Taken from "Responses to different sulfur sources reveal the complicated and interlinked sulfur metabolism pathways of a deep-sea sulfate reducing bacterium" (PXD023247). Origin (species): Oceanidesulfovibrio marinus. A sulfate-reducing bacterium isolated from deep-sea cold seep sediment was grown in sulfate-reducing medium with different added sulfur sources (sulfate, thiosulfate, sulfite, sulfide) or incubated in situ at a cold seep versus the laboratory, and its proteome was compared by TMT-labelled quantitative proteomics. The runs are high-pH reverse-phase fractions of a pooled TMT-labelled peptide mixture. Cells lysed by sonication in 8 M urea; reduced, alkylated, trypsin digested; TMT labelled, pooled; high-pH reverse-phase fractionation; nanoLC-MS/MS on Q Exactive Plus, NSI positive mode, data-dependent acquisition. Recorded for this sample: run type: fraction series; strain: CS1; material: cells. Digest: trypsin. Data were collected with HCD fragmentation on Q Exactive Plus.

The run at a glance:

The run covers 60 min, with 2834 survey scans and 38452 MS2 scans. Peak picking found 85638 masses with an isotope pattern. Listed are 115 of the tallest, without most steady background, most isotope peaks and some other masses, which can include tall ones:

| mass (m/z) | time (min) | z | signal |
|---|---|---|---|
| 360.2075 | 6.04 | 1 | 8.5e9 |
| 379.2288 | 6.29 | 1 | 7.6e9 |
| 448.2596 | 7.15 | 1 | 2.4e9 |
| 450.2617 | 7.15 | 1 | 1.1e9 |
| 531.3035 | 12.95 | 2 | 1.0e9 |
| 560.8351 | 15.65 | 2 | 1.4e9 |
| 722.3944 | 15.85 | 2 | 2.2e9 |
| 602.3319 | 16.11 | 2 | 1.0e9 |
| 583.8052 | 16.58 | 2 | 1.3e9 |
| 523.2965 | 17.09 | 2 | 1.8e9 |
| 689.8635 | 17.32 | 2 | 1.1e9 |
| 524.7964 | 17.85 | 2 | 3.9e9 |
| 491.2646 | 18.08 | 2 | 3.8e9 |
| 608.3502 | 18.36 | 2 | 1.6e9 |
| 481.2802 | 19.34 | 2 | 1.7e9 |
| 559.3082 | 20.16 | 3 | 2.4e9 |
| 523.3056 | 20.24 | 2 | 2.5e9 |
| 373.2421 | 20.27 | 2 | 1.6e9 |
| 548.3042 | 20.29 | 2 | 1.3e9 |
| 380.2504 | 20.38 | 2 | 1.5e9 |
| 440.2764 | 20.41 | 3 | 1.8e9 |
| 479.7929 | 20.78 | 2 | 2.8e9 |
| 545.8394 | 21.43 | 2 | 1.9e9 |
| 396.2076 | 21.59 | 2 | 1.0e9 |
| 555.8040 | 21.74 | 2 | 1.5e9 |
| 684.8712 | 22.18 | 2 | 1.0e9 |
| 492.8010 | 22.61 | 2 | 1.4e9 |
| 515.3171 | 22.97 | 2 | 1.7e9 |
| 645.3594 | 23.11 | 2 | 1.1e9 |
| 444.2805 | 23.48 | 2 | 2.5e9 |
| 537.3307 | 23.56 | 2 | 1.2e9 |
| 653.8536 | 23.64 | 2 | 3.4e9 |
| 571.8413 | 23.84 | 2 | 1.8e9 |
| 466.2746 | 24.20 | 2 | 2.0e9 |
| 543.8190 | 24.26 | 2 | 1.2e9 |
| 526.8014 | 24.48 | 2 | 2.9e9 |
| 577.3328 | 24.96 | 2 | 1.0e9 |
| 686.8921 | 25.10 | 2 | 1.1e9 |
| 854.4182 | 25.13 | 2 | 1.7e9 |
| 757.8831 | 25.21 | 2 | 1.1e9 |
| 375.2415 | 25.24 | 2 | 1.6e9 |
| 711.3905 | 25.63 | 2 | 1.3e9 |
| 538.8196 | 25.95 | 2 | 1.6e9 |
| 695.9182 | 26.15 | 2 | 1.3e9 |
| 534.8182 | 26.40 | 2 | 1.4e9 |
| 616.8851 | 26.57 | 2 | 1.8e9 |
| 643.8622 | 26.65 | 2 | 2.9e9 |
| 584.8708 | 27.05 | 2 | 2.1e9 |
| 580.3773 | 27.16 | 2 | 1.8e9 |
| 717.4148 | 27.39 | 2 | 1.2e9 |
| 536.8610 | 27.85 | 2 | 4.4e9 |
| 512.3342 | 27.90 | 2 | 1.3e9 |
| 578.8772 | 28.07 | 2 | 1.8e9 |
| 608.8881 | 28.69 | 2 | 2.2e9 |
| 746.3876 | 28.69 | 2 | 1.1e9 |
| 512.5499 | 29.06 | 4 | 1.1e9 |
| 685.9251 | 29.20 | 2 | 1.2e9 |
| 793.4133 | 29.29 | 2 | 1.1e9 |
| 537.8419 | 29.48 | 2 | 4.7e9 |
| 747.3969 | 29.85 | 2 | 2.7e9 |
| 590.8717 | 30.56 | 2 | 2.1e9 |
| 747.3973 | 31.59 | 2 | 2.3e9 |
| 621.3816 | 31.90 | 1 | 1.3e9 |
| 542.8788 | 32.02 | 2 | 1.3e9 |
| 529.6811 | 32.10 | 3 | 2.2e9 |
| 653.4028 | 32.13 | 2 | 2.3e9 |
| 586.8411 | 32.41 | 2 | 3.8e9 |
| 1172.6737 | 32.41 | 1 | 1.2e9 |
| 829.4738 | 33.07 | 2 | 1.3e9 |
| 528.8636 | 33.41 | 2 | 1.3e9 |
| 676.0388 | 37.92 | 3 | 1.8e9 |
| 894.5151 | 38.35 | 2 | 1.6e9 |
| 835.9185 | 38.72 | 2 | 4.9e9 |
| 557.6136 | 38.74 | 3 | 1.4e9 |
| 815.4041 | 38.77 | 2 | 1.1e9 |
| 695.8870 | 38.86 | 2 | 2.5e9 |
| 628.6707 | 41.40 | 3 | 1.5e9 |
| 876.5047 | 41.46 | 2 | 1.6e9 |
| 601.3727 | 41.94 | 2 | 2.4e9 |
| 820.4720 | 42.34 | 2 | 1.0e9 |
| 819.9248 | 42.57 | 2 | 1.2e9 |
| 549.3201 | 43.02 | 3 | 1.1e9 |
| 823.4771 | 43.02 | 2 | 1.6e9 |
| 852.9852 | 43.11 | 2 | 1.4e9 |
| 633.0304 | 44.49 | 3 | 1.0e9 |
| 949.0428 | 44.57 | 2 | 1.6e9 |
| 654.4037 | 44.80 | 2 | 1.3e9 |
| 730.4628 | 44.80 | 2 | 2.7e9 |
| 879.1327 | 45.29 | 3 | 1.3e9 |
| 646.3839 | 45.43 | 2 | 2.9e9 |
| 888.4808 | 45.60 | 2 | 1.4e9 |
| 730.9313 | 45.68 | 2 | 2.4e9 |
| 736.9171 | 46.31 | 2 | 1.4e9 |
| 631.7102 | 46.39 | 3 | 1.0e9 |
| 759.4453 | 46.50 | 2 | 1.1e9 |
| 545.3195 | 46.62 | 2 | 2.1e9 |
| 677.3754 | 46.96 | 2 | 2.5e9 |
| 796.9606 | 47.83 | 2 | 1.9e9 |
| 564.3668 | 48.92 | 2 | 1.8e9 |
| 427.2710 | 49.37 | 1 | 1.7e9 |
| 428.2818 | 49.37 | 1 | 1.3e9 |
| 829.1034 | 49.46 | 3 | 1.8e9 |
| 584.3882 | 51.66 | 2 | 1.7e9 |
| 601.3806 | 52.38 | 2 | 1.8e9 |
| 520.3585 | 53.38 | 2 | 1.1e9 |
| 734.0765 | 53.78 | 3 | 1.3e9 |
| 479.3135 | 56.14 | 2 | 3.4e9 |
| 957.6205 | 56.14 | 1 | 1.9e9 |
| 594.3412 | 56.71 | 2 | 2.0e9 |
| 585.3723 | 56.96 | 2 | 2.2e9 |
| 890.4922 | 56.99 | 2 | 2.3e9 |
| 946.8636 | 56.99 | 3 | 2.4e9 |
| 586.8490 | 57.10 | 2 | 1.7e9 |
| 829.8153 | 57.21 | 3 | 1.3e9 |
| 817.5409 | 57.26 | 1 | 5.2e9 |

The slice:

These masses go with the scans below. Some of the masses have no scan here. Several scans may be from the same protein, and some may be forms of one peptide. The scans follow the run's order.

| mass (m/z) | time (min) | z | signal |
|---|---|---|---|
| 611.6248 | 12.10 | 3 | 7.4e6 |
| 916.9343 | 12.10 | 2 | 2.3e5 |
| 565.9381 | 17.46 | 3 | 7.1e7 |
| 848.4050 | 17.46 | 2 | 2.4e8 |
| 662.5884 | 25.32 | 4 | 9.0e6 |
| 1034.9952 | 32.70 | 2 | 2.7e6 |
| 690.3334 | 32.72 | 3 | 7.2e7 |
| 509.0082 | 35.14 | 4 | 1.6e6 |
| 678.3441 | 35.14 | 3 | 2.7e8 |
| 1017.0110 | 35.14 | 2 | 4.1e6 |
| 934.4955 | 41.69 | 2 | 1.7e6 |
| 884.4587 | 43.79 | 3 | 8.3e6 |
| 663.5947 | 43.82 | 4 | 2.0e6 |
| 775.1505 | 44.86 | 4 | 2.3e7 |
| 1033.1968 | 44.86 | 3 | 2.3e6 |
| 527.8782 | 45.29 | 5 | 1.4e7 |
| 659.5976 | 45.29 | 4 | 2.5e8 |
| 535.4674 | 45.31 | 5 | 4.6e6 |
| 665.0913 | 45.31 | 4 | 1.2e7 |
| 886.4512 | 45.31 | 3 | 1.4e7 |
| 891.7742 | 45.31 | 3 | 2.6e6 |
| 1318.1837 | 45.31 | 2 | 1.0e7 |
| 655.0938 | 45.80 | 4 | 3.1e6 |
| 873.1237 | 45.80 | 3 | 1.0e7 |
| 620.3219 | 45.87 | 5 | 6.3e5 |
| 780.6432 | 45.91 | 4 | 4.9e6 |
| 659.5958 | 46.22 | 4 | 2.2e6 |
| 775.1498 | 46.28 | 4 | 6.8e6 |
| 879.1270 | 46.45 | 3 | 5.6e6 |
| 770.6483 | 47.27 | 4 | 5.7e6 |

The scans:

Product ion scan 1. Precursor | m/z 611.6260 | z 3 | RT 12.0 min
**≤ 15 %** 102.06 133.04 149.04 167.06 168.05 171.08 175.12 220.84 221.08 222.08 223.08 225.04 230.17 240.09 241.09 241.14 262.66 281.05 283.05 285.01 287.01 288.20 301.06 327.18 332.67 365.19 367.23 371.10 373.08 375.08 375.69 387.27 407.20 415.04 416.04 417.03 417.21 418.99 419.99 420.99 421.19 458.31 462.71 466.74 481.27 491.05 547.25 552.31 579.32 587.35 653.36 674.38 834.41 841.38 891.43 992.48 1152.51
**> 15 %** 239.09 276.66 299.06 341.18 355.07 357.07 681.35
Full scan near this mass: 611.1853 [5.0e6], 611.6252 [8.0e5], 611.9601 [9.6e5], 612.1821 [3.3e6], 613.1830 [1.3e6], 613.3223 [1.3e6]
Ions assigned:
m/z 175.12: y1
m/z 288.20: y2
m/z 387.27: y3
m/z 458.31: y4
m/z 587.35: y5
m/z 674.38: y6
m/z 834.41: y7
m/z 891.43: y8
m/z 992.48: y9
m/z 1152.51: y10
m/z 367.23: b1
m/z 481.27: b2
m/z 241.14: b2^2+
m/z 552.31: b3
m/z 276.66: b3^2+
m/z 681.35: b4
m/z 341.18: b4^2+
m/z 841.38: b5
m/z 421.19: b5^2+
m/z 332.67: b4-NH3^2+
m/z 462.71: b6-H2O^2+
m/z 653.36: a4
m/z 102.06: imm(E)
m/z 133.04: imm(C(cam))
m/z 230.17: whole tag
ID: (+229.16)-HNAEC(+57.02)TGC(+57.02)SEAVLR
P(correct): 99%

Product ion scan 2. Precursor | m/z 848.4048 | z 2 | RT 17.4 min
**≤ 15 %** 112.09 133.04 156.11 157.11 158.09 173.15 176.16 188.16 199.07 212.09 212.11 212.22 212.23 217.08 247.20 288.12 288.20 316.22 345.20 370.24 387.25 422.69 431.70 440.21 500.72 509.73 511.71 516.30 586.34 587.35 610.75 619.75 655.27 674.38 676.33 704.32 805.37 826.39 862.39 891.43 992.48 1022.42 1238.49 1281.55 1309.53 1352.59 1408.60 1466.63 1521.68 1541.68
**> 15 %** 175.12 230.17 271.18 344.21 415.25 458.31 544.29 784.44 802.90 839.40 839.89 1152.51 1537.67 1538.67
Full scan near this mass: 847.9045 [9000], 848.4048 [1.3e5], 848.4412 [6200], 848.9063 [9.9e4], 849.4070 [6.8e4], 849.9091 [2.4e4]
Compared with scan 1, this peptide measures about 137.06 Da lighter. Shared peaks include that scan's y1, y2, y4, y5, y6, y8, y9 and y10. Shifted by that mass: scan 1's b2 to 344.21 (b1 here), b3 to 415.25 (b2 here), b4 to 544.29 (b3 here), b5 to 704.32 (b4 here).
Ions assigned:
m/z 175.12: y1
m/z 288.20: y2
m/z 458.31: y4
m/z 587.35: y5
m/z 674.38: y6
m/z 891.43: y8
m/z 992.48: y9
m/z 1152.51: y10
m/z 1281.55: y11
m/z 1352.59: y12
m/z 344.21: b1
m/z 415.25: b2
m/z 544.29: b3
m/z 704.32: b4
m/z 805.37: b5
m/z 862.39: b6
m/z 1022.42: b7
m/z 1238.49: b9
m/z 1309.53: b10
m/z 1408.60: b11
m/z 1521.68: b12
m/z 157.11: y1-H2O
m/z 158.09: y1-NH3
m/z 271.18: y2-NH3
m/z 370.24: y3-NH3
m/z 316.22: a1
m/z 387.25: a2
m/z 516.30: a3
m/z 676.33: a4
m/z 839.40: prec-H2O^2+
m/z 839.89: prec-NH3^2+
m/z 199.07: SE-H2O internal
m/z 217.08: SE internal
m/z 288.12: SEA internal
m/z 112.09: imm(R-NH3)
m/z 133.04: imm(C(cam))
m/z 230.17: whole tag
ID: (+229.16)-NAEC(+57.02)TGC(+57.02)SEAVLR
P(correct): 99%

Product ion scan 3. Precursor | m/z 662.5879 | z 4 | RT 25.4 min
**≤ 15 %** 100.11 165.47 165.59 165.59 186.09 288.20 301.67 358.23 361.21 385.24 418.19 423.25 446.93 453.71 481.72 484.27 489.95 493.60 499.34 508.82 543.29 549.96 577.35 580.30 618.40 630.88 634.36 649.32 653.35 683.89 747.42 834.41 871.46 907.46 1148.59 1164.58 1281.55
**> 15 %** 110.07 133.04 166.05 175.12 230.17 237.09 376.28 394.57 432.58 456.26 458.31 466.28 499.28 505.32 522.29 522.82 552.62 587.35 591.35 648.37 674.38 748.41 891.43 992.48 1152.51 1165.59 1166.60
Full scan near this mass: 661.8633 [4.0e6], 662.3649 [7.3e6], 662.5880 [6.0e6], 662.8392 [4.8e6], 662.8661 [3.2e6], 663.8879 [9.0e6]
Compared with scan 1, the neutral mass is about 814.47 Da heavier. Recurring here: that scan's y2, y4, y5, y6, y7, y8, y9 and y10. Moved by the same mass, divided by the ion's charge: that scan's b2^2+ to 648.37 (b9^2+ here), b3^2+ to 683.89 (b10^2+ here), b4^2+ to 748.41 (b11^2+ here).
Ions assigned:
m/z 175.12: y1
m/z 288.20: y2
m/z 458.31: y4
m/z 587.35: y5
m/z 674.38: y6
m/z 834.41: y7
m/z 891.43: y8
m/z 992.48: y9
m/z 1152.51: y10
m/z 1281.55: y11
m/z 466.28: b6^2+
m/z 522.82: b7^2+
m/z 591.35: b8^2+
m/z 394.57: b8^3+
m/z 648.37: b9^2+
m/z 432.58: b9^3+
m/z 683.89: b10^2+
m/z 456.26: b10^3+
m/z 748.41: b11^2+
m/z 499.28: b11^3+
m/z 552.62: b12^3+
m/z 907.46: b14^2+
m/z 186.09: NA internal
m/z 110.07: imm(H)
m/z 133.04: imm(C(cam))
m/z 230.17: whole tag
ID: (+229.16)-RPSVVYLHNAEC(+57.02)TGC(+57.02)SEAVLR
P(correct): 99%

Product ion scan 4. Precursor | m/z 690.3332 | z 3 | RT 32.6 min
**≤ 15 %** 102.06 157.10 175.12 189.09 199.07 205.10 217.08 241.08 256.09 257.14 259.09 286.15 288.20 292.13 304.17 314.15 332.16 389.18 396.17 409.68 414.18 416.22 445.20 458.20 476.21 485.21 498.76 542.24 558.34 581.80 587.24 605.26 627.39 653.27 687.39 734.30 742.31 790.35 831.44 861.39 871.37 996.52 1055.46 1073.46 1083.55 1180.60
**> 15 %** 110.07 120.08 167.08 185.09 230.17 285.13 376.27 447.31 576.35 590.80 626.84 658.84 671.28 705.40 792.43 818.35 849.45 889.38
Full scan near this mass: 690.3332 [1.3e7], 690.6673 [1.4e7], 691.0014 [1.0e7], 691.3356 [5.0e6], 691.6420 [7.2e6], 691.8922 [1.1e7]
Ions assigned:
m/z 376.27: y1
m/z 447.31: y2
m/z 576.35: y3
m/z 705.40: y4
m/z 792.43: y5
m/z 849.45: y6
m/z 996.52: y7
m/z 498.76: y7^2+
m/z 1083.55: y8
m/z 1180.60: y9
m/z 590.80: y9^2+
m/z 285.13: b2
m/z 414.18: b3
m/z 485.21: b4
m/z 542.24: b5
m/z 671.28: b6
m/z 818.35: b7
m/z 409.68: b7^2+
m/z 889.38: b8
m/z 445.20: b8^2+
m/z 1073.46: b10
m/z 558.34: y3-H2O
m/z 687.39: y4-H2O
m/z 831.44: y6-H2O
m/z 416.22: y6-H2O^2+
m/z 581.80: y9-H2O^2+
m/z 396.17: b3-H2O
m/z 653.27: b6-H2O
m/z 871.37: b8-H2O
m/z 1055.46: b10-H2O
m/z 257.14: a2
m/z 790.35: a7
m/z 861.39: a8
m/z 157.10: PS-CO internal
m/z 167.08: PS-H2O internal
m/z 185.09: PS internal
m/z 189.09: SE-CO internal
m/z 199.07: SE-H2O internal
m/z 205.10: FG internal
m/z 217.08: SE internal
m/z 241.08: EE-H2O internal
m/z 259.09: EE internal
m/z 292.13: SFG internal
m/z 314.15: PSF-H2O internal
m/z 332.16: PSF internal
m/z 389.18: PSFG internal
m/z 476.21: PSFGS internal
m/z 605.26: PSFGSE internal
m/z 102.06: imm(E)
m/z 110.07: imm(H)
m/z 120.08: imm(F)
m/z 230.17: whole tag
ID: HFEAGEFAPSFGSEEAK(+229.16)
P(correct): 99%

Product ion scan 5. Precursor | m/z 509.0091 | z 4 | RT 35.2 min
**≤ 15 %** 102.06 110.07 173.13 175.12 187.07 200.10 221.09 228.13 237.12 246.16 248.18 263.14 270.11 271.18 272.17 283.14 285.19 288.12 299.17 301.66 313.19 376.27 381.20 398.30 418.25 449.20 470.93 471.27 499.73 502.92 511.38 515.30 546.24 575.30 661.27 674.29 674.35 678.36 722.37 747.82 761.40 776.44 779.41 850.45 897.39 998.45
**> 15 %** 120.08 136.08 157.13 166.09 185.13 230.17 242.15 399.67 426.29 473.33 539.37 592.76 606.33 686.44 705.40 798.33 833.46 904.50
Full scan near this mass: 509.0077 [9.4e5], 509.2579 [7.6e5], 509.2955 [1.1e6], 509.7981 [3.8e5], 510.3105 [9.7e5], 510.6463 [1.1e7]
Ions assigned:
m/z 175.12: y1
m/z 272.17: y2
m/z 546.24: y4
m/z 661.27: y5
m/z 798.33: y6
m/z 399.67: y6^2+
m/z 897.39: y7
m/z 449.20: y7^2+
m/z 998.45: y8
m/z 499.73: y8^2+
m/z 592.76: y10^2+
m/z 674.29: y11^2+
m/z 747.82: y12^2+
m/z 426.29: b2
m/z 539.37: b3
m/z 686.44: b4
m/z 398.30: a2
m/z 511.38: a3
m/z 187.07: GE internal
m/z 221.09: YG internal
m/z 270.11: GET-H2O internal
m/z 288.12: GET internal
m/z 102.06: imm(E)
m/z 110.07: imm(H)
m/z 120.08: imm(F)
m/z 136.08: imm(Y)
m/z 230.17: whole tag
ID: (+229.16)-PVLFYGETVHDNC(+57.02)PR
P(correct): 99%

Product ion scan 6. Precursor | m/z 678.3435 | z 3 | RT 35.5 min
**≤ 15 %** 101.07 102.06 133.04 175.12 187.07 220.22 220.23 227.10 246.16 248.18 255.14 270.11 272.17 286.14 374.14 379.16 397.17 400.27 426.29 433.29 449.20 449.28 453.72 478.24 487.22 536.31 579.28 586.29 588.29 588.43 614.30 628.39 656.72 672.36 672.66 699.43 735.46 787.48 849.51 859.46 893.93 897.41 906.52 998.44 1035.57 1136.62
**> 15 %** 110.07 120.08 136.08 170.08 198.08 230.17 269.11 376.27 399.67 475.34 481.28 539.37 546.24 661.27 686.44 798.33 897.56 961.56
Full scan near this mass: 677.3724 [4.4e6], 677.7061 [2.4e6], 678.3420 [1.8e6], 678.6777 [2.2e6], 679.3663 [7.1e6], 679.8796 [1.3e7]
The same neutral mass as scan 5, at another charge and at about the same time. The peaks in common include that scan's y1, y2, y4, y5, y6, y6^2+, y7^2+ and y8.
Ions assigned:
m/z 175.12: y1
m/z 272.17: y2
m/z 546.24: y4
m/z 661.27: y5
m/z 798.33: y6
m/z 399.67: y6^2+
m/z 449.20: y7^2+
m/z 998.44: y8
m/z 426.29: b2
m/z 539.37: b3
m/z 686.44: b4
m/z 849.51: b5
m/z 906.52: b6
m/z 1035.57: b7
m/z 1136.62: b8
m/z 255.14: y2-NH3
m/z 672.66: prec-NH3^3+
m/z 102.06: imm(E)
m/z 110.07: imm(H)
m/z 120.08: imm(F)
m/z 133.04: imm(C(cam))
m/z 136.08: imm(Y)
m/z 230.17: whole tag
ID: (+229.16)-PVLFYGETVHDNC(+57.02)PR
P(correct): 99%

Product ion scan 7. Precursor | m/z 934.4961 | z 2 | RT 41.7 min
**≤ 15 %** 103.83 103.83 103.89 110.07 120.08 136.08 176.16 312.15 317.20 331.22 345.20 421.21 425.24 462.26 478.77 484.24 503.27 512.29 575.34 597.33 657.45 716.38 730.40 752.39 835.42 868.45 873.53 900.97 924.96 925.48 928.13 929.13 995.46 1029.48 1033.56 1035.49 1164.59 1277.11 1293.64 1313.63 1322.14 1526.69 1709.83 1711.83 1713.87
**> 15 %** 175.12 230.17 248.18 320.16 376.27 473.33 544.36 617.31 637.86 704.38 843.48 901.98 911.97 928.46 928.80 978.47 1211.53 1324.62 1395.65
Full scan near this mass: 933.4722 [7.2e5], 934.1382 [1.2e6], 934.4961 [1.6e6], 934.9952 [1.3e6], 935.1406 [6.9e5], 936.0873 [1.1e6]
Ions assigned:
m/z 376.27: y1
m/z 473.33: y2
m/z 544.36: y3
m/z 657.45: y4
m/z 873.53: y6
m/z 1033.56: y7
m/z 1164.59: y8
m/z 1293.64: y9
m/z 331.22: b1
m/z 462.26: b2
m/z 575.34: b3
m/z 704.38: b4
m/z 835.42: b5
m/z 995.46: b6
m/z 1211.53: b8
m/z 1324.62: b9
m/z 1395.65: b10
m/z 925.48: prec-H2O^2+
m/z 230.17: whole tag
ID: (+229.16)-TMLEMC(+57.02)SEIAPK(+229.16)
P(correct): 99%

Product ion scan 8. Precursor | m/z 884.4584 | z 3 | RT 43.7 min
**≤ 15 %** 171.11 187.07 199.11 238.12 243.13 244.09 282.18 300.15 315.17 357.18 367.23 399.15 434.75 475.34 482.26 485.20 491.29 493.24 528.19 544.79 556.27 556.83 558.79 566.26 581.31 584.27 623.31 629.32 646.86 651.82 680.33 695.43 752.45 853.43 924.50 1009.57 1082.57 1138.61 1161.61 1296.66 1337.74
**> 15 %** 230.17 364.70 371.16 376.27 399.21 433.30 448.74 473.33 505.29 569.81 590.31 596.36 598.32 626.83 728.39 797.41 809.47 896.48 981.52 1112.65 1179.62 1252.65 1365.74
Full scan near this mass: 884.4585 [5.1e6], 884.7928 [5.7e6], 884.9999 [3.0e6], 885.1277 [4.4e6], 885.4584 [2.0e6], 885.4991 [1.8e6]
Ions assigned: none made
ID: no confident match

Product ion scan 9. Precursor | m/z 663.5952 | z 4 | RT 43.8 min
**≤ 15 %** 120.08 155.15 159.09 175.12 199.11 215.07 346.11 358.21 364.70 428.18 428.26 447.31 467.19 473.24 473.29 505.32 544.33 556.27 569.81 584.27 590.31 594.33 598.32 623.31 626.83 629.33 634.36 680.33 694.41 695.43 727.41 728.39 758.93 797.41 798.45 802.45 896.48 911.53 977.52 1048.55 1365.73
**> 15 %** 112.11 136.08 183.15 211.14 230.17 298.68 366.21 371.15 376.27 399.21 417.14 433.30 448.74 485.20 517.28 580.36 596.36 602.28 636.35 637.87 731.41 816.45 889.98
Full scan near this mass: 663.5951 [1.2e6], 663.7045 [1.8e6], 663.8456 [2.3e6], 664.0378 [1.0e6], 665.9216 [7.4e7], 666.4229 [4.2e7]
Ions assigned: none made
ID: unknown

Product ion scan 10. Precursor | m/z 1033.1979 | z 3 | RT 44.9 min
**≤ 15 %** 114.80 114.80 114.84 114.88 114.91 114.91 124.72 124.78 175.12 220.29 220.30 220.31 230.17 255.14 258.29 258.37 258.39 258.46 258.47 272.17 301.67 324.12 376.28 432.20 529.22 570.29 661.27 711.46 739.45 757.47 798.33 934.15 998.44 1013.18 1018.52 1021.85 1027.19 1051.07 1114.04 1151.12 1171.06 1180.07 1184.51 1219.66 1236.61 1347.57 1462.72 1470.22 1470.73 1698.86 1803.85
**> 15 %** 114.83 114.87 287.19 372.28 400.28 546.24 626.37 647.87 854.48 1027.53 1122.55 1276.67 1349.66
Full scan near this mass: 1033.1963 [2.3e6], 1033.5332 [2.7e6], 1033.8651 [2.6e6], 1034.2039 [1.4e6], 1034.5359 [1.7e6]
Compared with scan 6, the neutral mass is about 1064.56 Da heavier. Shared peaks include that scan's y1, y2, y4, y5, y6 and y8.
Ions assigned:
m/z 175.12: y1
m/z 272.17: y2
m/z 432.20: y3
m/z 546.24: y4
m/z 661.27: y5
m/z 798.33: y6
m/z 998.44: y8
m/z 1184.51: y10
m/z 1347.57: y11
m/z 1803.85: y15
m/z 1122.55: y19^2+
m/z 1180.07: y20^2+
m/z 1236.61: y21^2+
m/z 1349.66: y23^2+
m/z 287.19: b1
m/z 400.28: b2
m/z 626.37: b4
m/z 739.45: b5
m/z 854.48: b6
m/z 647.87: b10^2+
m/z 1276.67: b21^2+
m/z 255.14: y2-NH3
m/z 529.22: y4-NH3
m/z 1114.04: y19-NH3^2+
m/z 1171.06: y20-H2O^2+
m/z 372.28: a2
m/z 711.46: a5
m/z 1027.19: prec-H2O^3+
m/z 1027.53: prec-NH3^3+
m/z 230.17: whole tag
ID: (+229.16)-GLPELDGLNRPVLFYGETVHDNC(+57.02)PR
P(correct): 99%

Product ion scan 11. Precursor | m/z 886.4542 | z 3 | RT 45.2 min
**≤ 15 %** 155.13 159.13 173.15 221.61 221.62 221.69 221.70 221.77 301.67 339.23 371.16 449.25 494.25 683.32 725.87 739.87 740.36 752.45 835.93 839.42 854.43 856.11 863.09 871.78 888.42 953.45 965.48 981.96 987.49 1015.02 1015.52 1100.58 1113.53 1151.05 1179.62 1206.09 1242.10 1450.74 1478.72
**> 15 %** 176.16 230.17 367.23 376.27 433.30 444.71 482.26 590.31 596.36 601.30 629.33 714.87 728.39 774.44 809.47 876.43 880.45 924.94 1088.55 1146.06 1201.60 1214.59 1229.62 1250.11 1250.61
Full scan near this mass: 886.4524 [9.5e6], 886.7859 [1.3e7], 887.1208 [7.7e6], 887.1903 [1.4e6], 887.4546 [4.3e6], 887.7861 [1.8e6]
Ions assigned: none made
ID: unknown

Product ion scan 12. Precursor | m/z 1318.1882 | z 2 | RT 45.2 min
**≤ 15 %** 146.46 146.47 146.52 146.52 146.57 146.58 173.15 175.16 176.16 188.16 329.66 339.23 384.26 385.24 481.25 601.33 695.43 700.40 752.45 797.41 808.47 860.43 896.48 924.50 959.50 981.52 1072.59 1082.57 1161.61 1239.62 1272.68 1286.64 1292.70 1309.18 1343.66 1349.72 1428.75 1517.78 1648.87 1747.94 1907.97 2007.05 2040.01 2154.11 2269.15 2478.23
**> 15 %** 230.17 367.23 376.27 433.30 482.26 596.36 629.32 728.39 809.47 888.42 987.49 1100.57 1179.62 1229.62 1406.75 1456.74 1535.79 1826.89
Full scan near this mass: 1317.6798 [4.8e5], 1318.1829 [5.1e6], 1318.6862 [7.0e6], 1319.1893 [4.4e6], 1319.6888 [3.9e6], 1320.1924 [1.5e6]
Ions assigned:
m/z 376.27: y1
m/z 433.30: y2
m/z 596.36: y3
m/z 695.43: y4
m/z 752.45: y5
m/z 809.47: y6
m/z 924.50: y7
m/z 981.52: y8
m/z 1082.57: y9
m/z 1179.62: y10
m/z 1292.70: y11
m/z 1349.72: y12
m/z 1406.75: y13
m/z 1535.79: y14
m/z 1648.87: y15
m/z 1747.94: y16
m/z 1907.97: y17
m/z 2007.05: y18
m/z 2154.11: y19
m/z 2269.15: y20
m/z 367.23: b1
m/z 482.26: b2
m/z 629.32: b3
m/z 728.39: b4
m/z 888.42: b5
m/z 987.49: b6
m/z 1100.57: b7
m/z 1229.62: b8
m/z 1286.64: b9
m/z 1343.66: b10
m/z 1456.74: b11
m/z 1826.89: b15
m/z 2040.01: b18
m/z 1161.61: y10-H2O
m/z 1517.78: y14-H2O
m/z 339.23: a1
m/z 601.33: a3
m/z 700.40: a4
m/z 860.43: a5
m/z 959.50: a6
m/z 1072.59: a7
m/z 1428.75: a11
m/z 1309.18: prec-H2O^2+
m/z 230.17: whole tag
ID: (+229.16)-HDFVC(+57.02)VIEGGLPTGDGGVYGK(+229.16)
P(correct): 99%

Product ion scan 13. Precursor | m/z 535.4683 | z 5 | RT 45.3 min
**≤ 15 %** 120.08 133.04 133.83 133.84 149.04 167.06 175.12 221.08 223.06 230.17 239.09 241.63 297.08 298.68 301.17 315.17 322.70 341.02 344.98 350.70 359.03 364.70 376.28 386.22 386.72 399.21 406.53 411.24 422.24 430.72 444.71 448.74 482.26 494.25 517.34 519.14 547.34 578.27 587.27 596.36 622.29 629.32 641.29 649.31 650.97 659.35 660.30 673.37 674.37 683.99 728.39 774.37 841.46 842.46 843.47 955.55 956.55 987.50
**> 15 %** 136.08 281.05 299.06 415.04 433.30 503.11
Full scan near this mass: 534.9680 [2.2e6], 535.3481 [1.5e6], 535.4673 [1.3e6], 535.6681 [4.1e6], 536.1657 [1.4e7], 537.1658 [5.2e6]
Ions assigned:
m/z 376.28: y1
m/z 433.30: y2
m/z 596.36: y3
m/z 298.68: y3^2+
m/z 482.26: b2
m/z 241.63: b2^2+
m/z 629.32: b3
m/z 315.17: b3^2+
m/z 728.39: b4
m/z 364.70: b4^2+
m/z 444.71: b5^2+
m/z 987.50: b6
m/z 494.25: b6^2+
m/z 120.08: imm(F)
m/z 133.04: imm(C(cam))
m/z 136.08: imm(Y)
m/z 230.17: whole tag
ID: (+229.16)-HDFVC(+57.02)VIEGGLPTGDGGVYGK(+229.16) with a calcium ion in place of two protons (+37.947 Da) (unlocalised)
P(correct): 40%
Not ruled out: something unlisted (prob. 60%)

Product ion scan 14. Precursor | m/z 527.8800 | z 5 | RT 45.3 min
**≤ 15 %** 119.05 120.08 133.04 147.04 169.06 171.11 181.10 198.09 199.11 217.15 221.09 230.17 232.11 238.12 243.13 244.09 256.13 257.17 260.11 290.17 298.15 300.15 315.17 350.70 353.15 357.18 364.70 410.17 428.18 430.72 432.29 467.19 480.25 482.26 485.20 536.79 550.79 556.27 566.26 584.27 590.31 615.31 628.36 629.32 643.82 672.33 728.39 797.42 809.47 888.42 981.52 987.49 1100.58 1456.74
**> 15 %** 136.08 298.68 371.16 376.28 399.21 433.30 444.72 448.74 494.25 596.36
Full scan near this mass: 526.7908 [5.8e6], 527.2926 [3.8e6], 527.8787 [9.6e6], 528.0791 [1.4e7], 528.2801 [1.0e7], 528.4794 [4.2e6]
Same neutral mass as scan 12, at another charge and at about the same time. The peaks in common include that scan's b6, b7, b11, y1, y2, y3, y6 and y8.
Ions assigned:
m/z 376.28: y1
m/z 433.30: y2
m/z 217.15: y2^2+
m/z 596.36: y3
m/z 298.68: y3^2+
m/z 809.47: y6
m/z 981.52: y8
m/z 590.31: y10^2+
m/z 482.26: b2
m/z 315.17: b3^2+
m/z 728.39: b4
m/z 364.70: b4^2+
m/z 888.42: b5
m/z 444.72: b5^2+
m/z 987.49: b6
m/z 494.25: b6^2+
m/z 1100.58: b7
m/z 550.79: b7^2+
m/z 615.31: b8^2+
m/z 643.82: b9^2+
m/z 672.33: b10^2+
m/z 1456.74: b11
m/z 290.17: y3-NH3^2+
m/z 171.11: GL internal
m/z 181.10: PT-H2O internal
m/z 199.11: PT internal
m/z 221.09: YG internal
m/z 232.11: VC(+57.02)-CO internal
m/z 238.12: PTG-H2O internal
m/z 243.13: IE internal
m/z 244.09: EGG internal
m/z 256.13: PTG internal
m/z 260.11: VC(+57.02) internal
m/z 300.15: IEG internal
m/z 357.18: IEGG internal
m/z 371.16: PTGD internal
m/z 428.18: PTGDG internal
m/z 485.20: PTGDGG internal
m/z 120.08: imm(F)
m/z 133.04: imm(C(cam))
m/z 136.08: imm(Y)
m/z 230.17: whole tag
ID: (+229.16)-HDFVC(+57.02)VIEGGLPTGDGGVYGK(+229.16)
P(correct): 99%

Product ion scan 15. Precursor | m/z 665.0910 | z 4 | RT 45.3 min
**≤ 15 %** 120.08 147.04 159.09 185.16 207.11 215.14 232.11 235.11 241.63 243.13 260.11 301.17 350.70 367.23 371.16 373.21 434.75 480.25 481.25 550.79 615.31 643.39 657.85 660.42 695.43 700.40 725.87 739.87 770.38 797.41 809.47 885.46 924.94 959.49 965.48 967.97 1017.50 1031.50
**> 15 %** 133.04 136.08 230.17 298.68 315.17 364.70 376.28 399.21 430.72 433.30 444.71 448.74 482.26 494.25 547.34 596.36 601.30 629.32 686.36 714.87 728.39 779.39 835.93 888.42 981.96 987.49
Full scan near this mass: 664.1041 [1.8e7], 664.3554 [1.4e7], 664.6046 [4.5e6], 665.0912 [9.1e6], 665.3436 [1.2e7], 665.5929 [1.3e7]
Against scan 14, the neutral mass is about 21.97 Da heavier. Recurring here: that scan's b6^2+, b7^2+, b8^2+, y1, y2, y3, y3^2+ and y6. Shifted by that mass, divided by the ion's charge: that scan's y10^2+ to 601.30.
Ions assigned:
m/z 376.28: y1
m/z 433.30: y2
m/z 596.36: y3
m/z 298.68: y3^2+
m/z 695.43: y4
m/z 809.47: y6
m/z 601.30: y10^2+
m/z 657.85: y11^2+
m/z 686.36: y12^2+
m/z 714.87: y13^2+
m/z 779.39: y14^2+
m/z 835.93: y15^2+
m/z 885.46: y16^2+
m/z 965.48: y17^2+
m/z 367.23: b1
m/z 482.26: b2
m/z 241.63: b2^2+
m/z 629.32: b3
m/z 315.17: b3^2+
m/z 728.39: b4
m/z 364.70: b4^2+
m/z 888.42: b5
m/z 444.71: b5^2+
m/z 987.49: b6
m/z 494.25: b6^2+
m/z 550.79: b7^2+
m/z 615.31: b8^2+
m/z 924.94: b15^2+
m/z 981.96: b17^2+
m/z 1031.50: b18^2+
m/z 770.38: y14-H2O^2+
m/z 700.40: a4
m/z 959.49: a6
m/z 215.14: IE-CO internal
m/z 232.11: VC(+57.02)-CO internal
m/z 243.13: IE internal
m/z 260.11: VC(+57.02) internal
m/z 120.08: imm(F)
m/z 133.04: imm(C(cam))
m/z 136.08: imm(Y)
m/z 230.17: whole tag
ID: (+229.16)-HDFVC(+57.02)VIEGGLPTGDGGVYGK(+229.16) with a sodium ion in place of a proton (+21.982 Da) (unlocalised)
P(correct): 90%

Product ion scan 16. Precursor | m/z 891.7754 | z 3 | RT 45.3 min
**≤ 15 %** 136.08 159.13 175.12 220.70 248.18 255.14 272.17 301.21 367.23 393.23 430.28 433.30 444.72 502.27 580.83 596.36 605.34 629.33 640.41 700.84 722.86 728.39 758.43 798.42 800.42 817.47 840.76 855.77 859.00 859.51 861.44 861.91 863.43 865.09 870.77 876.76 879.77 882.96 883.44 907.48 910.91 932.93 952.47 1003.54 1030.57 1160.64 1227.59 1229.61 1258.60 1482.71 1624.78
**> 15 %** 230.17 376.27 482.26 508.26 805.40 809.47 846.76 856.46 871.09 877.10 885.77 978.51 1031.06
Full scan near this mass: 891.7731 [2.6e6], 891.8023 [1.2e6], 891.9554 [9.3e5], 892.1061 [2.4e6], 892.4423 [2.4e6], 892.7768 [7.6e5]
Ions assigned: none made
ID: unidentified

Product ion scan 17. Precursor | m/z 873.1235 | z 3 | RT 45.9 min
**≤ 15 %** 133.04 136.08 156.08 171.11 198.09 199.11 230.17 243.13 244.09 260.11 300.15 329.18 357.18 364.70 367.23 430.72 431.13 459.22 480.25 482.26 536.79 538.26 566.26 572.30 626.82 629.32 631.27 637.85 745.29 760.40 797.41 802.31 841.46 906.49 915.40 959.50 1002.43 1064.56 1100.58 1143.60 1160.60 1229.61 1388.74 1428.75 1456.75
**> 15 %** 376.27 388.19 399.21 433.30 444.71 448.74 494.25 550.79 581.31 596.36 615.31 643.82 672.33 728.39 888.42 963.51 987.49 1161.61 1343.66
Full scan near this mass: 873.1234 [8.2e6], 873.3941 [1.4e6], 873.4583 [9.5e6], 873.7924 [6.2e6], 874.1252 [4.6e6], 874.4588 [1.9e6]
Compared with scan 12, this peptide measures about 18.01 Da lighter. The peaks in common include that scan's b6, b7, b8, b10, b11, y1, y2 and y3. Shifted by that mass: that scan's y7 to 906.49, y8 to 963.51, y9 to 1064.56, y10 to 1161.61, y13 to 1388.74.
Ions assigned:
m/z 376.27: y1
m/z 433.30: y2
m/z 596.36: y3
m/z 906.49: y7
m/z 963.51: y8
m/z 1064.56: y9
m/z 1161.61: y10
m/z 581.31: y10^2+
m/z 637.85: y11^2+
m/z 1388.74: y13
m/z 367.23: b1
m/z 482.26: b2
m/z 629.32: b3
m/z 728.39: b4
m/z 364.70: b4^2+
m/z 888.42: b5
m/z 444.71: b5^2+
m/z 987.49: b6
m/z 494.25: b6^2+
m/z 1100.58: b7
m/z 550.79: b7^2+
m/z 1229.61: b8
m/z 615.31: b8^2+
m/z 643.82: b9^2+
m/z 1343.66: b10
m/z 672.33: b10^2+
m/z 1456.75: b11
m/z 1143.60: y10-H2O
m/z 572.30: y10-H2O^2+
m/z 959.50: a6
m/z 1428.75: a11
m/z 171.11: GL internal
m/z 199.11: PT internal
m/z 243.13: IE internal
m/z 244.09: EGG internal
m/z 260.11: VC(+57.02) internal
m/z 300.15: IEG internal
m/z 357.18: IEGG internal
m/z 133.04: imm(C(cam))
m/z 136.08: imm(Y)
m/z 230.17: whole tag
ID: (+229.16)-HDFVC(+57.02)VIEGGLPTGD(-18.01)GGVYGK(+229.16)
P(correct): 85%
Not ruled out: something unlisted (prob. 15%)

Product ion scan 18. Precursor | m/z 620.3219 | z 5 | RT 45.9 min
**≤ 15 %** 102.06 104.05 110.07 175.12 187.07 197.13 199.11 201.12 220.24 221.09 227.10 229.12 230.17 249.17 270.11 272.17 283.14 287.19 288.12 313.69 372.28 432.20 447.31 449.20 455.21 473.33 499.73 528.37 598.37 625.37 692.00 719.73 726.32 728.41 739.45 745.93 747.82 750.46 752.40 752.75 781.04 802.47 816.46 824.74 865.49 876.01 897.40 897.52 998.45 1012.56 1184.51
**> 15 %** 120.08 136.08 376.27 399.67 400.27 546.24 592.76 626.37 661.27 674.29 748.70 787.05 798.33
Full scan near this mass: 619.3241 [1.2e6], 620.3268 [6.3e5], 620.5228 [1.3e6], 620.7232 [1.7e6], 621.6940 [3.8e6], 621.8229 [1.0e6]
The same neutral mass as scan 10, at another charge. The peaks in common include scan 10's y1, y2, y3, y4, y5, y6, y8 and y10.
Ions assigned:
m/z 175.12: y1
m/z 272.17: y2
m/z 432.20: y3
m/z 546.24: y4
m/z 661.27: y5
m/z 798.33: y6
m/z 399.67: y6^2+
m/z 897.40: y7
m/z 449.20: y7^2+
m/z 998.45: y8
m/z 499.73: y8^2+
m/z 1184.51: y10
m/z 592.76: y10^2+
m/z 674.29: y11^2+
m/z 747.82: y12^2+
m/z 692.00: y17^3+
m/z 748.70: y19^3+
m/z 787.05: y20^3+
m/z 824.74: y21^3+
m/z 287.19: b1
m/z 400.27: b2
m/z 626.37: b4
m/z 739.45: b5
m/z 745.93: b12^2+
m/z 802.47: b13^2+
m/z 876.01: b14^2+
m/z 372.28: a2
m/z 598.37: a4
m/z 187.07: GE internal
m/z 197.13: PV internal
m/z 199.11: PE-CO internal
m/z 201.12: TV internal
m/z 221.09: YG internal
m/z 227.10: PE internal
m/z 229.12: LD internal
m/z 270.11: GET-H2O internal
m/z 288.12: GET internal
m/z 455.21: PELD internal
m/z 102.06: imm(E)
m/z 110.07: imm(H)
m/z 120.08: imm(F)
m/z 136.08: imm(Y)
m/z 230.17: whole tag
ID: (+229.16)-GLPELDGLNRPVLFYGETVHDNC(+57.02)PR
P(correct): 99%

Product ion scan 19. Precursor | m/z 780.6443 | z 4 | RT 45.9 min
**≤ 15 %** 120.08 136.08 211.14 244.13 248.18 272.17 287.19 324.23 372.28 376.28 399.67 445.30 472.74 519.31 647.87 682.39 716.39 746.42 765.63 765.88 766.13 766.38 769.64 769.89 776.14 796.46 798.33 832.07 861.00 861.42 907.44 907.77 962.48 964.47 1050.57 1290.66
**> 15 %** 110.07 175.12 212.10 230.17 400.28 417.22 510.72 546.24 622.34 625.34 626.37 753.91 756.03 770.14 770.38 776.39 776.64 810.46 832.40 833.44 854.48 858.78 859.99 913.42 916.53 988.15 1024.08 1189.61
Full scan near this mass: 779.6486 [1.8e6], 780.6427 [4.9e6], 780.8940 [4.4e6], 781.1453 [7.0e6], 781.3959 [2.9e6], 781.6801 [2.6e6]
Ions assigned: none made
ID: no confident match

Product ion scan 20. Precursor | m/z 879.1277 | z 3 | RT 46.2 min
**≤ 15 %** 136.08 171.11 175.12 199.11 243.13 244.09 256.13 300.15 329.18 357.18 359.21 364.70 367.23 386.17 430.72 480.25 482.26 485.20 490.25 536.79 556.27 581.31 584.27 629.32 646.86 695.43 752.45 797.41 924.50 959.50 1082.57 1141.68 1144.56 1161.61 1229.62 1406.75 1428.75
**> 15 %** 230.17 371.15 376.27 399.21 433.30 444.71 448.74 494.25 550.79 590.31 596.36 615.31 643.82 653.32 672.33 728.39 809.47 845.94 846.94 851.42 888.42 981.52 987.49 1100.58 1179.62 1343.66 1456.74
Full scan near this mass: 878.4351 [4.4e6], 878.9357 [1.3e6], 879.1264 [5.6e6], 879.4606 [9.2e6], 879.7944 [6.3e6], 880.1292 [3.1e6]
Same neutral mass as scan 12, at another charge. The peaks in common include scan 12's y4, y5, y6, y7, y8, y9, y10 and y13.
Ions assigned:
m/z 376.27: y1
m/z 433.30: y2
m/z 596.36: y3
m/z 695.43: y4
m/z 752.45: y5
m/z 809.47: y6
m/z 924.50: y7
m/z 981.52: y8
m/z 1082.57: y9
m/z 1179.62: y10
m/z 590.31: y10^2+
m/z 646.86: y11^2+
m/z 1406.75: y13
m/z 367.23: b1
m/z 482.26: b2
m/z 629.32: b3
m/z 728.39: b4
m/z 364.70: b4^2+
m/z 888.42: b5
m/z 444.71: b5^2+
m/z 987.49: b6
m/z 494.25: b6^2+
m/z 1100.58: b7
m/z 550.79: b7^2+
m/z 1229.62: b8
m/z 615.31: b8^2+
m/z 643.82: b9^2+
m/z 1343.66: b10
m/z 672.33: b10^2+
m/z 1456.74: b11
m/z 1161.61: y10-H2O
m/z 581.31: y10-H2O^2+
m/z 959.50: a6
m/z 1428.75: a11
m/z 171.11: GL internal
m/z 199.11: PT internal
m/z 243.13: IE internal
m/z 244.09: EGG internal
m/z 256.13: PTG internal
m/z 300.15: IEG internal
m/z 357.18: IEGG internal
m/z 371.15: PTGD internal
m/z 485.20: PTGDGG internal
m/z 136.08: imm(Y)
m/z 230.17: whole tag
ID: (+229.16)-HDFVC(+57.02)VIEGGLPTGDGGVYGK(+229.16)
P(correct): 99%

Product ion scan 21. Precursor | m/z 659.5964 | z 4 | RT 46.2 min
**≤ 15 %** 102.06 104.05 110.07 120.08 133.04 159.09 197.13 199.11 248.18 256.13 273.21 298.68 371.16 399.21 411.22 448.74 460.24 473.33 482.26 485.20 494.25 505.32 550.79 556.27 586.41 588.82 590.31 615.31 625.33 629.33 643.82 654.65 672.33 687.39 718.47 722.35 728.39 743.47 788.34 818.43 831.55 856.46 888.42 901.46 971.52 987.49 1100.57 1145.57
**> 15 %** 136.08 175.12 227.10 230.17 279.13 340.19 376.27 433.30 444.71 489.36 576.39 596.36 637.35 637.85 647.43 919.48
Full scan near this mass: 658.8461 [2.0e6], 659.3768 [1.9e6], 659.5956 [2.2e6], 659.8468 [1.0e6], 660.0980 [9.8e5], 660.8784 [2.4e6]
Same neutral mass as scan 20, in a different charge state and at about the same time. Recurring here: that scan's b7^2+, b8^2+, b9^2+, b10^2+, y1, y2, y3 and y10^2+.
Ions assigned:
m/z 376.27: y1
m/z 433.30: y2
m/z 596.36: y3
m/z 298.68: y3^2+
m/z 590.31: y10^2+
m/z 482.26: b2
m/z 629.33: b3
m/z 728.39: b4
m/z 888.42: b5
m/z 444.71: b5^2+
m/z 987.49: b6
m/z 494.25: b6^2+
m/z 1100.57: b7
m/z 550.79: b7^2+
m/z 615.31: b8^2+
m/z 643.82: b9^2+
m/z 672.33: b10^2+
m/z 637.85: y11-H2O^2+
m/z 199.11: PT internal
m/z 256.13: PTG internal
m/z 371.16: PTGD internal
m/z 485.20: PTGDGG internal
m/z 102.06: imm(E)
m/z 110.07: imm(H)
m/z 120.08: imm(F)
m/z 133.04: imm(C(cam))
m/z 136.08: imm(Y)
m/z 230.17: whole tag
ID: (+229.16)-HDFVC(+57.02)VIEGGLPTGDGGVYGK(+229.16)
P(correct): 99%

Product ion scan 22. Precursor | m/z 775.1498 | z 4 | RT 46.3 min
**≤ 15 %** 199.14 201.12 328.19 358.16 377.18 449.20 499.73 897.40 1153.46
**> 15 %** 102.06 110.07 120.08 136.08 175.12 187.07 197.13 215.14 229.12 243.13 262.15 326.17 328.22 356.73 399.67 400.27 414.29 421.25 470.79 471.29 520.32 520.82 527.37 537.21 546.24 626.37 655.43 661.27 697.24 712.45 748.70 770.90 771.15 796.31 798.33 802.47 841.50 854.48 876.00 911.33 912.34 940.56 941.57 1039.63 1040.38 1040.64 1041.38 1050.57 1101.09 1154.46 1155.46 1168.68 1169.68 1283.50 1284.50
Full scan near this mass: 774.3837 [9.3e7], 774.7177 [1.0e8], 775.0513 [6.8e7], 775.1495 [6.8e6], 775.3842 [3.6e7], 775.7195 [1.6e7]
Same neutral mass as scan 10, at another charge. Shared peaks include that scan's b2, b4, b6, y1, y4, y5 and y6.
Ions assigned:
m/z 175.12: y1
m/z 546.24: y4
m/z 661.27: y5
m/z 798.33: y6
m/z 399.67: y6^2+
m/z 897.40: y7
m/z 449.20: y7^2+
m/z 499.73: y8^2+
m/z 748.70: y19^3+
m/z 400.27: b2
m/z 626.37: b4
m/z 854.48: b6
m/z 802.47: b13^2+
m/z 876.00: b14^2+
m/z 1050.57: b17^2+
m/z 1101.09: b18^2+
m/z 770.90: prec-NH3^4+
m/z 358.16: ELD internal
m/z 102.06: imm(E)
m/z 110.07: imm(H)
m/z 120.08: imm(F)
m/z 136.08: imm(Y)
m/z 771.15: prec-NH3^4+ M+1
ID: (+229.16)-GLPELDGLNRPVLFYGETVHDNC(+57.02)PR
P(correct): 90%
Looks chimeric with: (+229.16)-LALQGEVVEIEDVC(+57.02)C(+57.02)DSR [z=3] - y2 262.15, y3 377.18, b2 414.29, b3 527.37, y4 537.21, b4 655.43, y5 697.24, b5 712.45, y6 796.31, b6 841.50, y7 911.33, b7 940.56, b8 1039.63, y8 1040.38, y9 1153.46, b9 1168.68

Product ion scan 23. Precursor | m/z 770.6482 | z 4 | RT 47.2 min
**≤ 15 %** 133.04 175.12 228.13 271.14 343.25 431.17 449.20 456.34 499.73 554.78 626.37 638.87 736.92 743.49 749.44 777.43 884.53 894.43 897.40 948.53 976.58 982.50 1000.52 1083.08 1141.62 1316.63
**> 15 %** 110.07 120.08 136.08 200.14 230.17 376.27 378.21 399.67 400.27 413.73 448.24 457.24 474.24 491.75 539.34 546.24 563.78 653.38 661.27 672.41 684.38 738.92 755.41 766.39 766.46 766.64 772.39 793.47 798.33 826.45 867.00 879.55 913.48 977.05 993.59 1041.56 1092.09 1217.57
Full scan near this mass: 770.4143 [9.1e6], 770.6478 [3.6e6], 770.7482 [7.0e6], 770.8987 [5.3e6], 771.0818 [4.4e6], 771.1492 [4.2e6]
Relative to scan 22, the neutral mass is about 18.01 Da lighter. Shared peaks include that scan's y1, y4, y5, y6, y6^2+, y7, y7^2+ and y8^2+. Shifted by that mass, divided by the ion's charge: that scan's b13^2+ to 793.47, b14^2+ to 867.00, b17^2+ to 1041.56, b18^2+ to 1092.09.
Ions assigned:
m/z 175.12: y1
m/z 546.24: y4
m/z 661.27: y5
m/z 798.33: y6
m/z 399.67: y6^2+
m/z 897.40: y7
m/z 449.20: y7^2+
m/z 499.73: y8^2+
m/z 400.27: b2
m/z 626.37: b4
m/z 638.87: b10^2+
m/z 736.92: b12^2+
m/z 793.47: b13^2+
m/z 867.00: b14^2+
m/z 948.53: b15^2+
m/z 977.05: b16^2+
m/z 1041.56: b17^2+
m/z 1092.09: b18^2+
m/z 1141.62: b19^2+
m/z 1083.08: b18-H2O^2+
m/z 766.39: prec-NH3^4+
m/z 110.07: imm(H)
m/z 120.08: imm(F)
m/z 133.04: imm(C(cam))
m/z 136.08: imm(Y)
m/z 230.17: whole tag
m/z 766.64: prec-NH3^4+ M+1
ID: (+229.16)-GLPELD(-18.01)GLNRPVLFYGETVHDNC(+57.02)PR
P(correct): 80%
Not ruled out: something unlisted (prob. 20%)

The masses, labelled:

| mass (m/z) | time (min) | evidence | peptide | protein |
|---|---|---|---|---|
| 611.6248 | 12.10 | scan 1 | (+229.16)-HNAEC(+57.02)TGC(+57.02)SEAVLR | cytochrome-c3 hydrogenase (A0A6P1ZIM3) |
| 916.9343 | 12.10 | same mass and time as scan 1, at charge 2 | (+229.16)-HNAEC(+57.02)TGC(+57.02)SEAVLR | cytochrome-c3 hydrogenase (A0A6P1ZIM3) |
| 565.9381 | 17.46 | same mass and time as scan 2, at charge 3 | (+229.16)-NAEC(+57.02)TGC(+57.02)SEAVLR | cytochrome-c3 hydrogenase (A0A6P1ZIM3) |
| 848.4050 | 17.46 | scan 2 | (+229.16)-NAEC(+57.02)TGC(+57.02)SEAVLR | cytochrome-c3 hydrogenase (A0A6P1ZIM3) |
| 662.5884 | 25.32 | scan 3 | (+229.16)-RPSVVYLHNAEC(+57.02)TGC(+57.02)SEAVLR | cytochrome-c3 hydrogenase (A0A6P1ZIM3) |
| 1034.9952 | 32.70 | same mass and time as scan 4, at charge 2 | HFEAGEFAPSFGSEEAK(+229.16) | cytochrome-c3 hydrogenase (A0A6P1ZIM3) |
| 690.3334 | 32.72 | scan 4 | HFEAGEFAPSFGSEEAK(+229.16) | cytochrome-c3 hydrogenase (A0A6P1ZIM3) |
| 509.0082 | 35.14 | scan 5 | (+229.16)-PVLFYGETVHDNC(+57.02)PR | cytochrome-c3 hydrogenase (A0A6P1ZIM3) |
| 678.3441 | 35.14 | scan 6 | (+229.16)-PVLFYGETVHDNC(+57.02)PR | cytochrome-c3 hydrogenase (A0A6P1ZIM3) |
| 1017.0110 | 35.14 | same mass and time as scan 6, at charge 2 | (+229.16)-PVLFYGETVHDNC(+57.02)PR | cytochrome-c3 hydrogenase (A0A6P1ZIM3) |
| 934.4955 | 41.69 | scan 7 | (+229.16)-TMLEMC(+57.02)SEIAPK(+229.16) | cytochrome-c3 hydrogenase (A0A6P1ZIM3) |
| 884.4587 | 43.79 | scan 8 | unassigned | - |
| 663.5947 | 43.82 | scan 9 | unassigned | - |
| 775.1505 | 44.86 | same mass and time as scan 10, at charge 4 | (+229.16)-GLPELDGLNRPVLFYGETVHDNC(+57.02)PR | cytochrome-c3 hydrogenase (A0A6P1ZIM3) |
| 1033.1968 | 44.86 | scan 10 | (+229.16)-GLPELDGLNRPVLFYGETVHDNC(+57.02)PR | cytochrome-c3 hydrogenase (A0A6P1ZIM3) |
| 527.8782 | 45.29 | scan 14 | (+229.16)-HDFVC(+57.02)VIEGGLPTGDGGVYGK(+229.16) | cytochrome-c3 hydrogenase (A0A6P1ZIM3) |
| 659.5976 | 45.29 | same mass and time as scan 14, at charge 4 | (+229.16)-HDFVC(+57.02)VIEGGLPTGDGGVYGK(+229.16) | cytochrome-c3 hydrogenase (A0A6P1ZIM3) |
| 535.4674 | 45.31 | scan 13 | (+229.16)-HDFVC(+57.02)VIEGGLPTGDGGVYGK(+229.16) with a calcium ion in place of two protons (+37.947 Da); the site is not settled (only a guess) | cytochrome-c3 hydrogenase (A0A6P1ZIM3), if the peptide is right |
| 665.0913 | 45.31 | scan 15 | (+229.16)-HDFVC(+57.02)VIEGGLPTGDGGVYGK(+229.16) with a sodium ion in place of a proton (+21.982 Da) (unlocalised) | cytochrome-c3 hydrogenase (A0A6P1ZIM3) |
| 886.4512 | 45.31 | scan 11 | unassigned | - |
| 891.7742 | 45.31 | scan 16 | unassigned | - |
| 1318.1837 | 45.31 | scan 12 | (+229.16)-HDFVC(+57.02)VIEGGLPTGDGGVYGK(+229.16) | cytochrome-c3 hydrogenase (A0A6P1ZIM3) |
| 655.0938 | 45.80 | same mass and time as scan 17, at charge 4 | (+229.16)-HDFVC(+57.02)VIEGGLPTGD(-18.01)GGVYGK(+229.16) | cytochrome-c3 hydrogenase (A0A6P1ZIM3) |
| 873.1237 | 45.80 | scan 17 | (+229.16)-HDFVC(+57.02)VIEGGLPTGD(-18.01)GGVYGK(+229.16) | cytochrome-c3 hydrogenase (A0A6P1ZIM3) |
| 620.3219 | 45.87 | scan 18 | (+229.16)-GLPELDGLNRPVLFYGETVHDNC(+57.02)PR | cytochrome-c3 hydrogenase (A0A6P1ZIM3) |
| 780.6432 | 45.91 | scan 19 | unassigned | - |
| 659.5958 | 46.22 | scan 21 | (+229.16)-HDFVC(+57.02)VIEGGLPTGDGGVYGK(+229.16) | cytochrome-c3 hydrogenase (A0A6P1ZIM3) |
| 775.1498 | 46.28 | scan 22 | (+229.16)-GLPELDGLNRPVLFYGETVHDNC(+57.02)PR | cytochrome-c3 hydrogenase (A0A6P1ZIM3) |
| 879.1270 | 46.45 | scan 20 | (+229.16)-HDFVC(+57.02)VIEGGLPTGDGGVYGK(+229.16) | cytochrome-c3 hydrogenase (A0A6P1ZIM3) |
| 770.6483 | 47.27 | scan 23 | (+229.16)-GLPELD(-18.01)GLNRPVLFYGETVHDNC(+57.02)PR (uncertain) | cytochrome-c3 hydrogenase (A0A6P1ZIM3), if the peptide is right |

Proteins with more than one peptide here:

- Scans 1, 2, 3, 4, 5, 6, 7, 10, 12, 14, 15, 17, 18, 20, 21 and 22: 8 peptides of cytochrome-c3 hydrogenase (DQK91_07030, A0A6P1ZIM3). These scans cover residues 56-76, 116-136, 141-152, 216-240 and 243-259 of its 314 residues. Scans 13 and 23 may belong here too.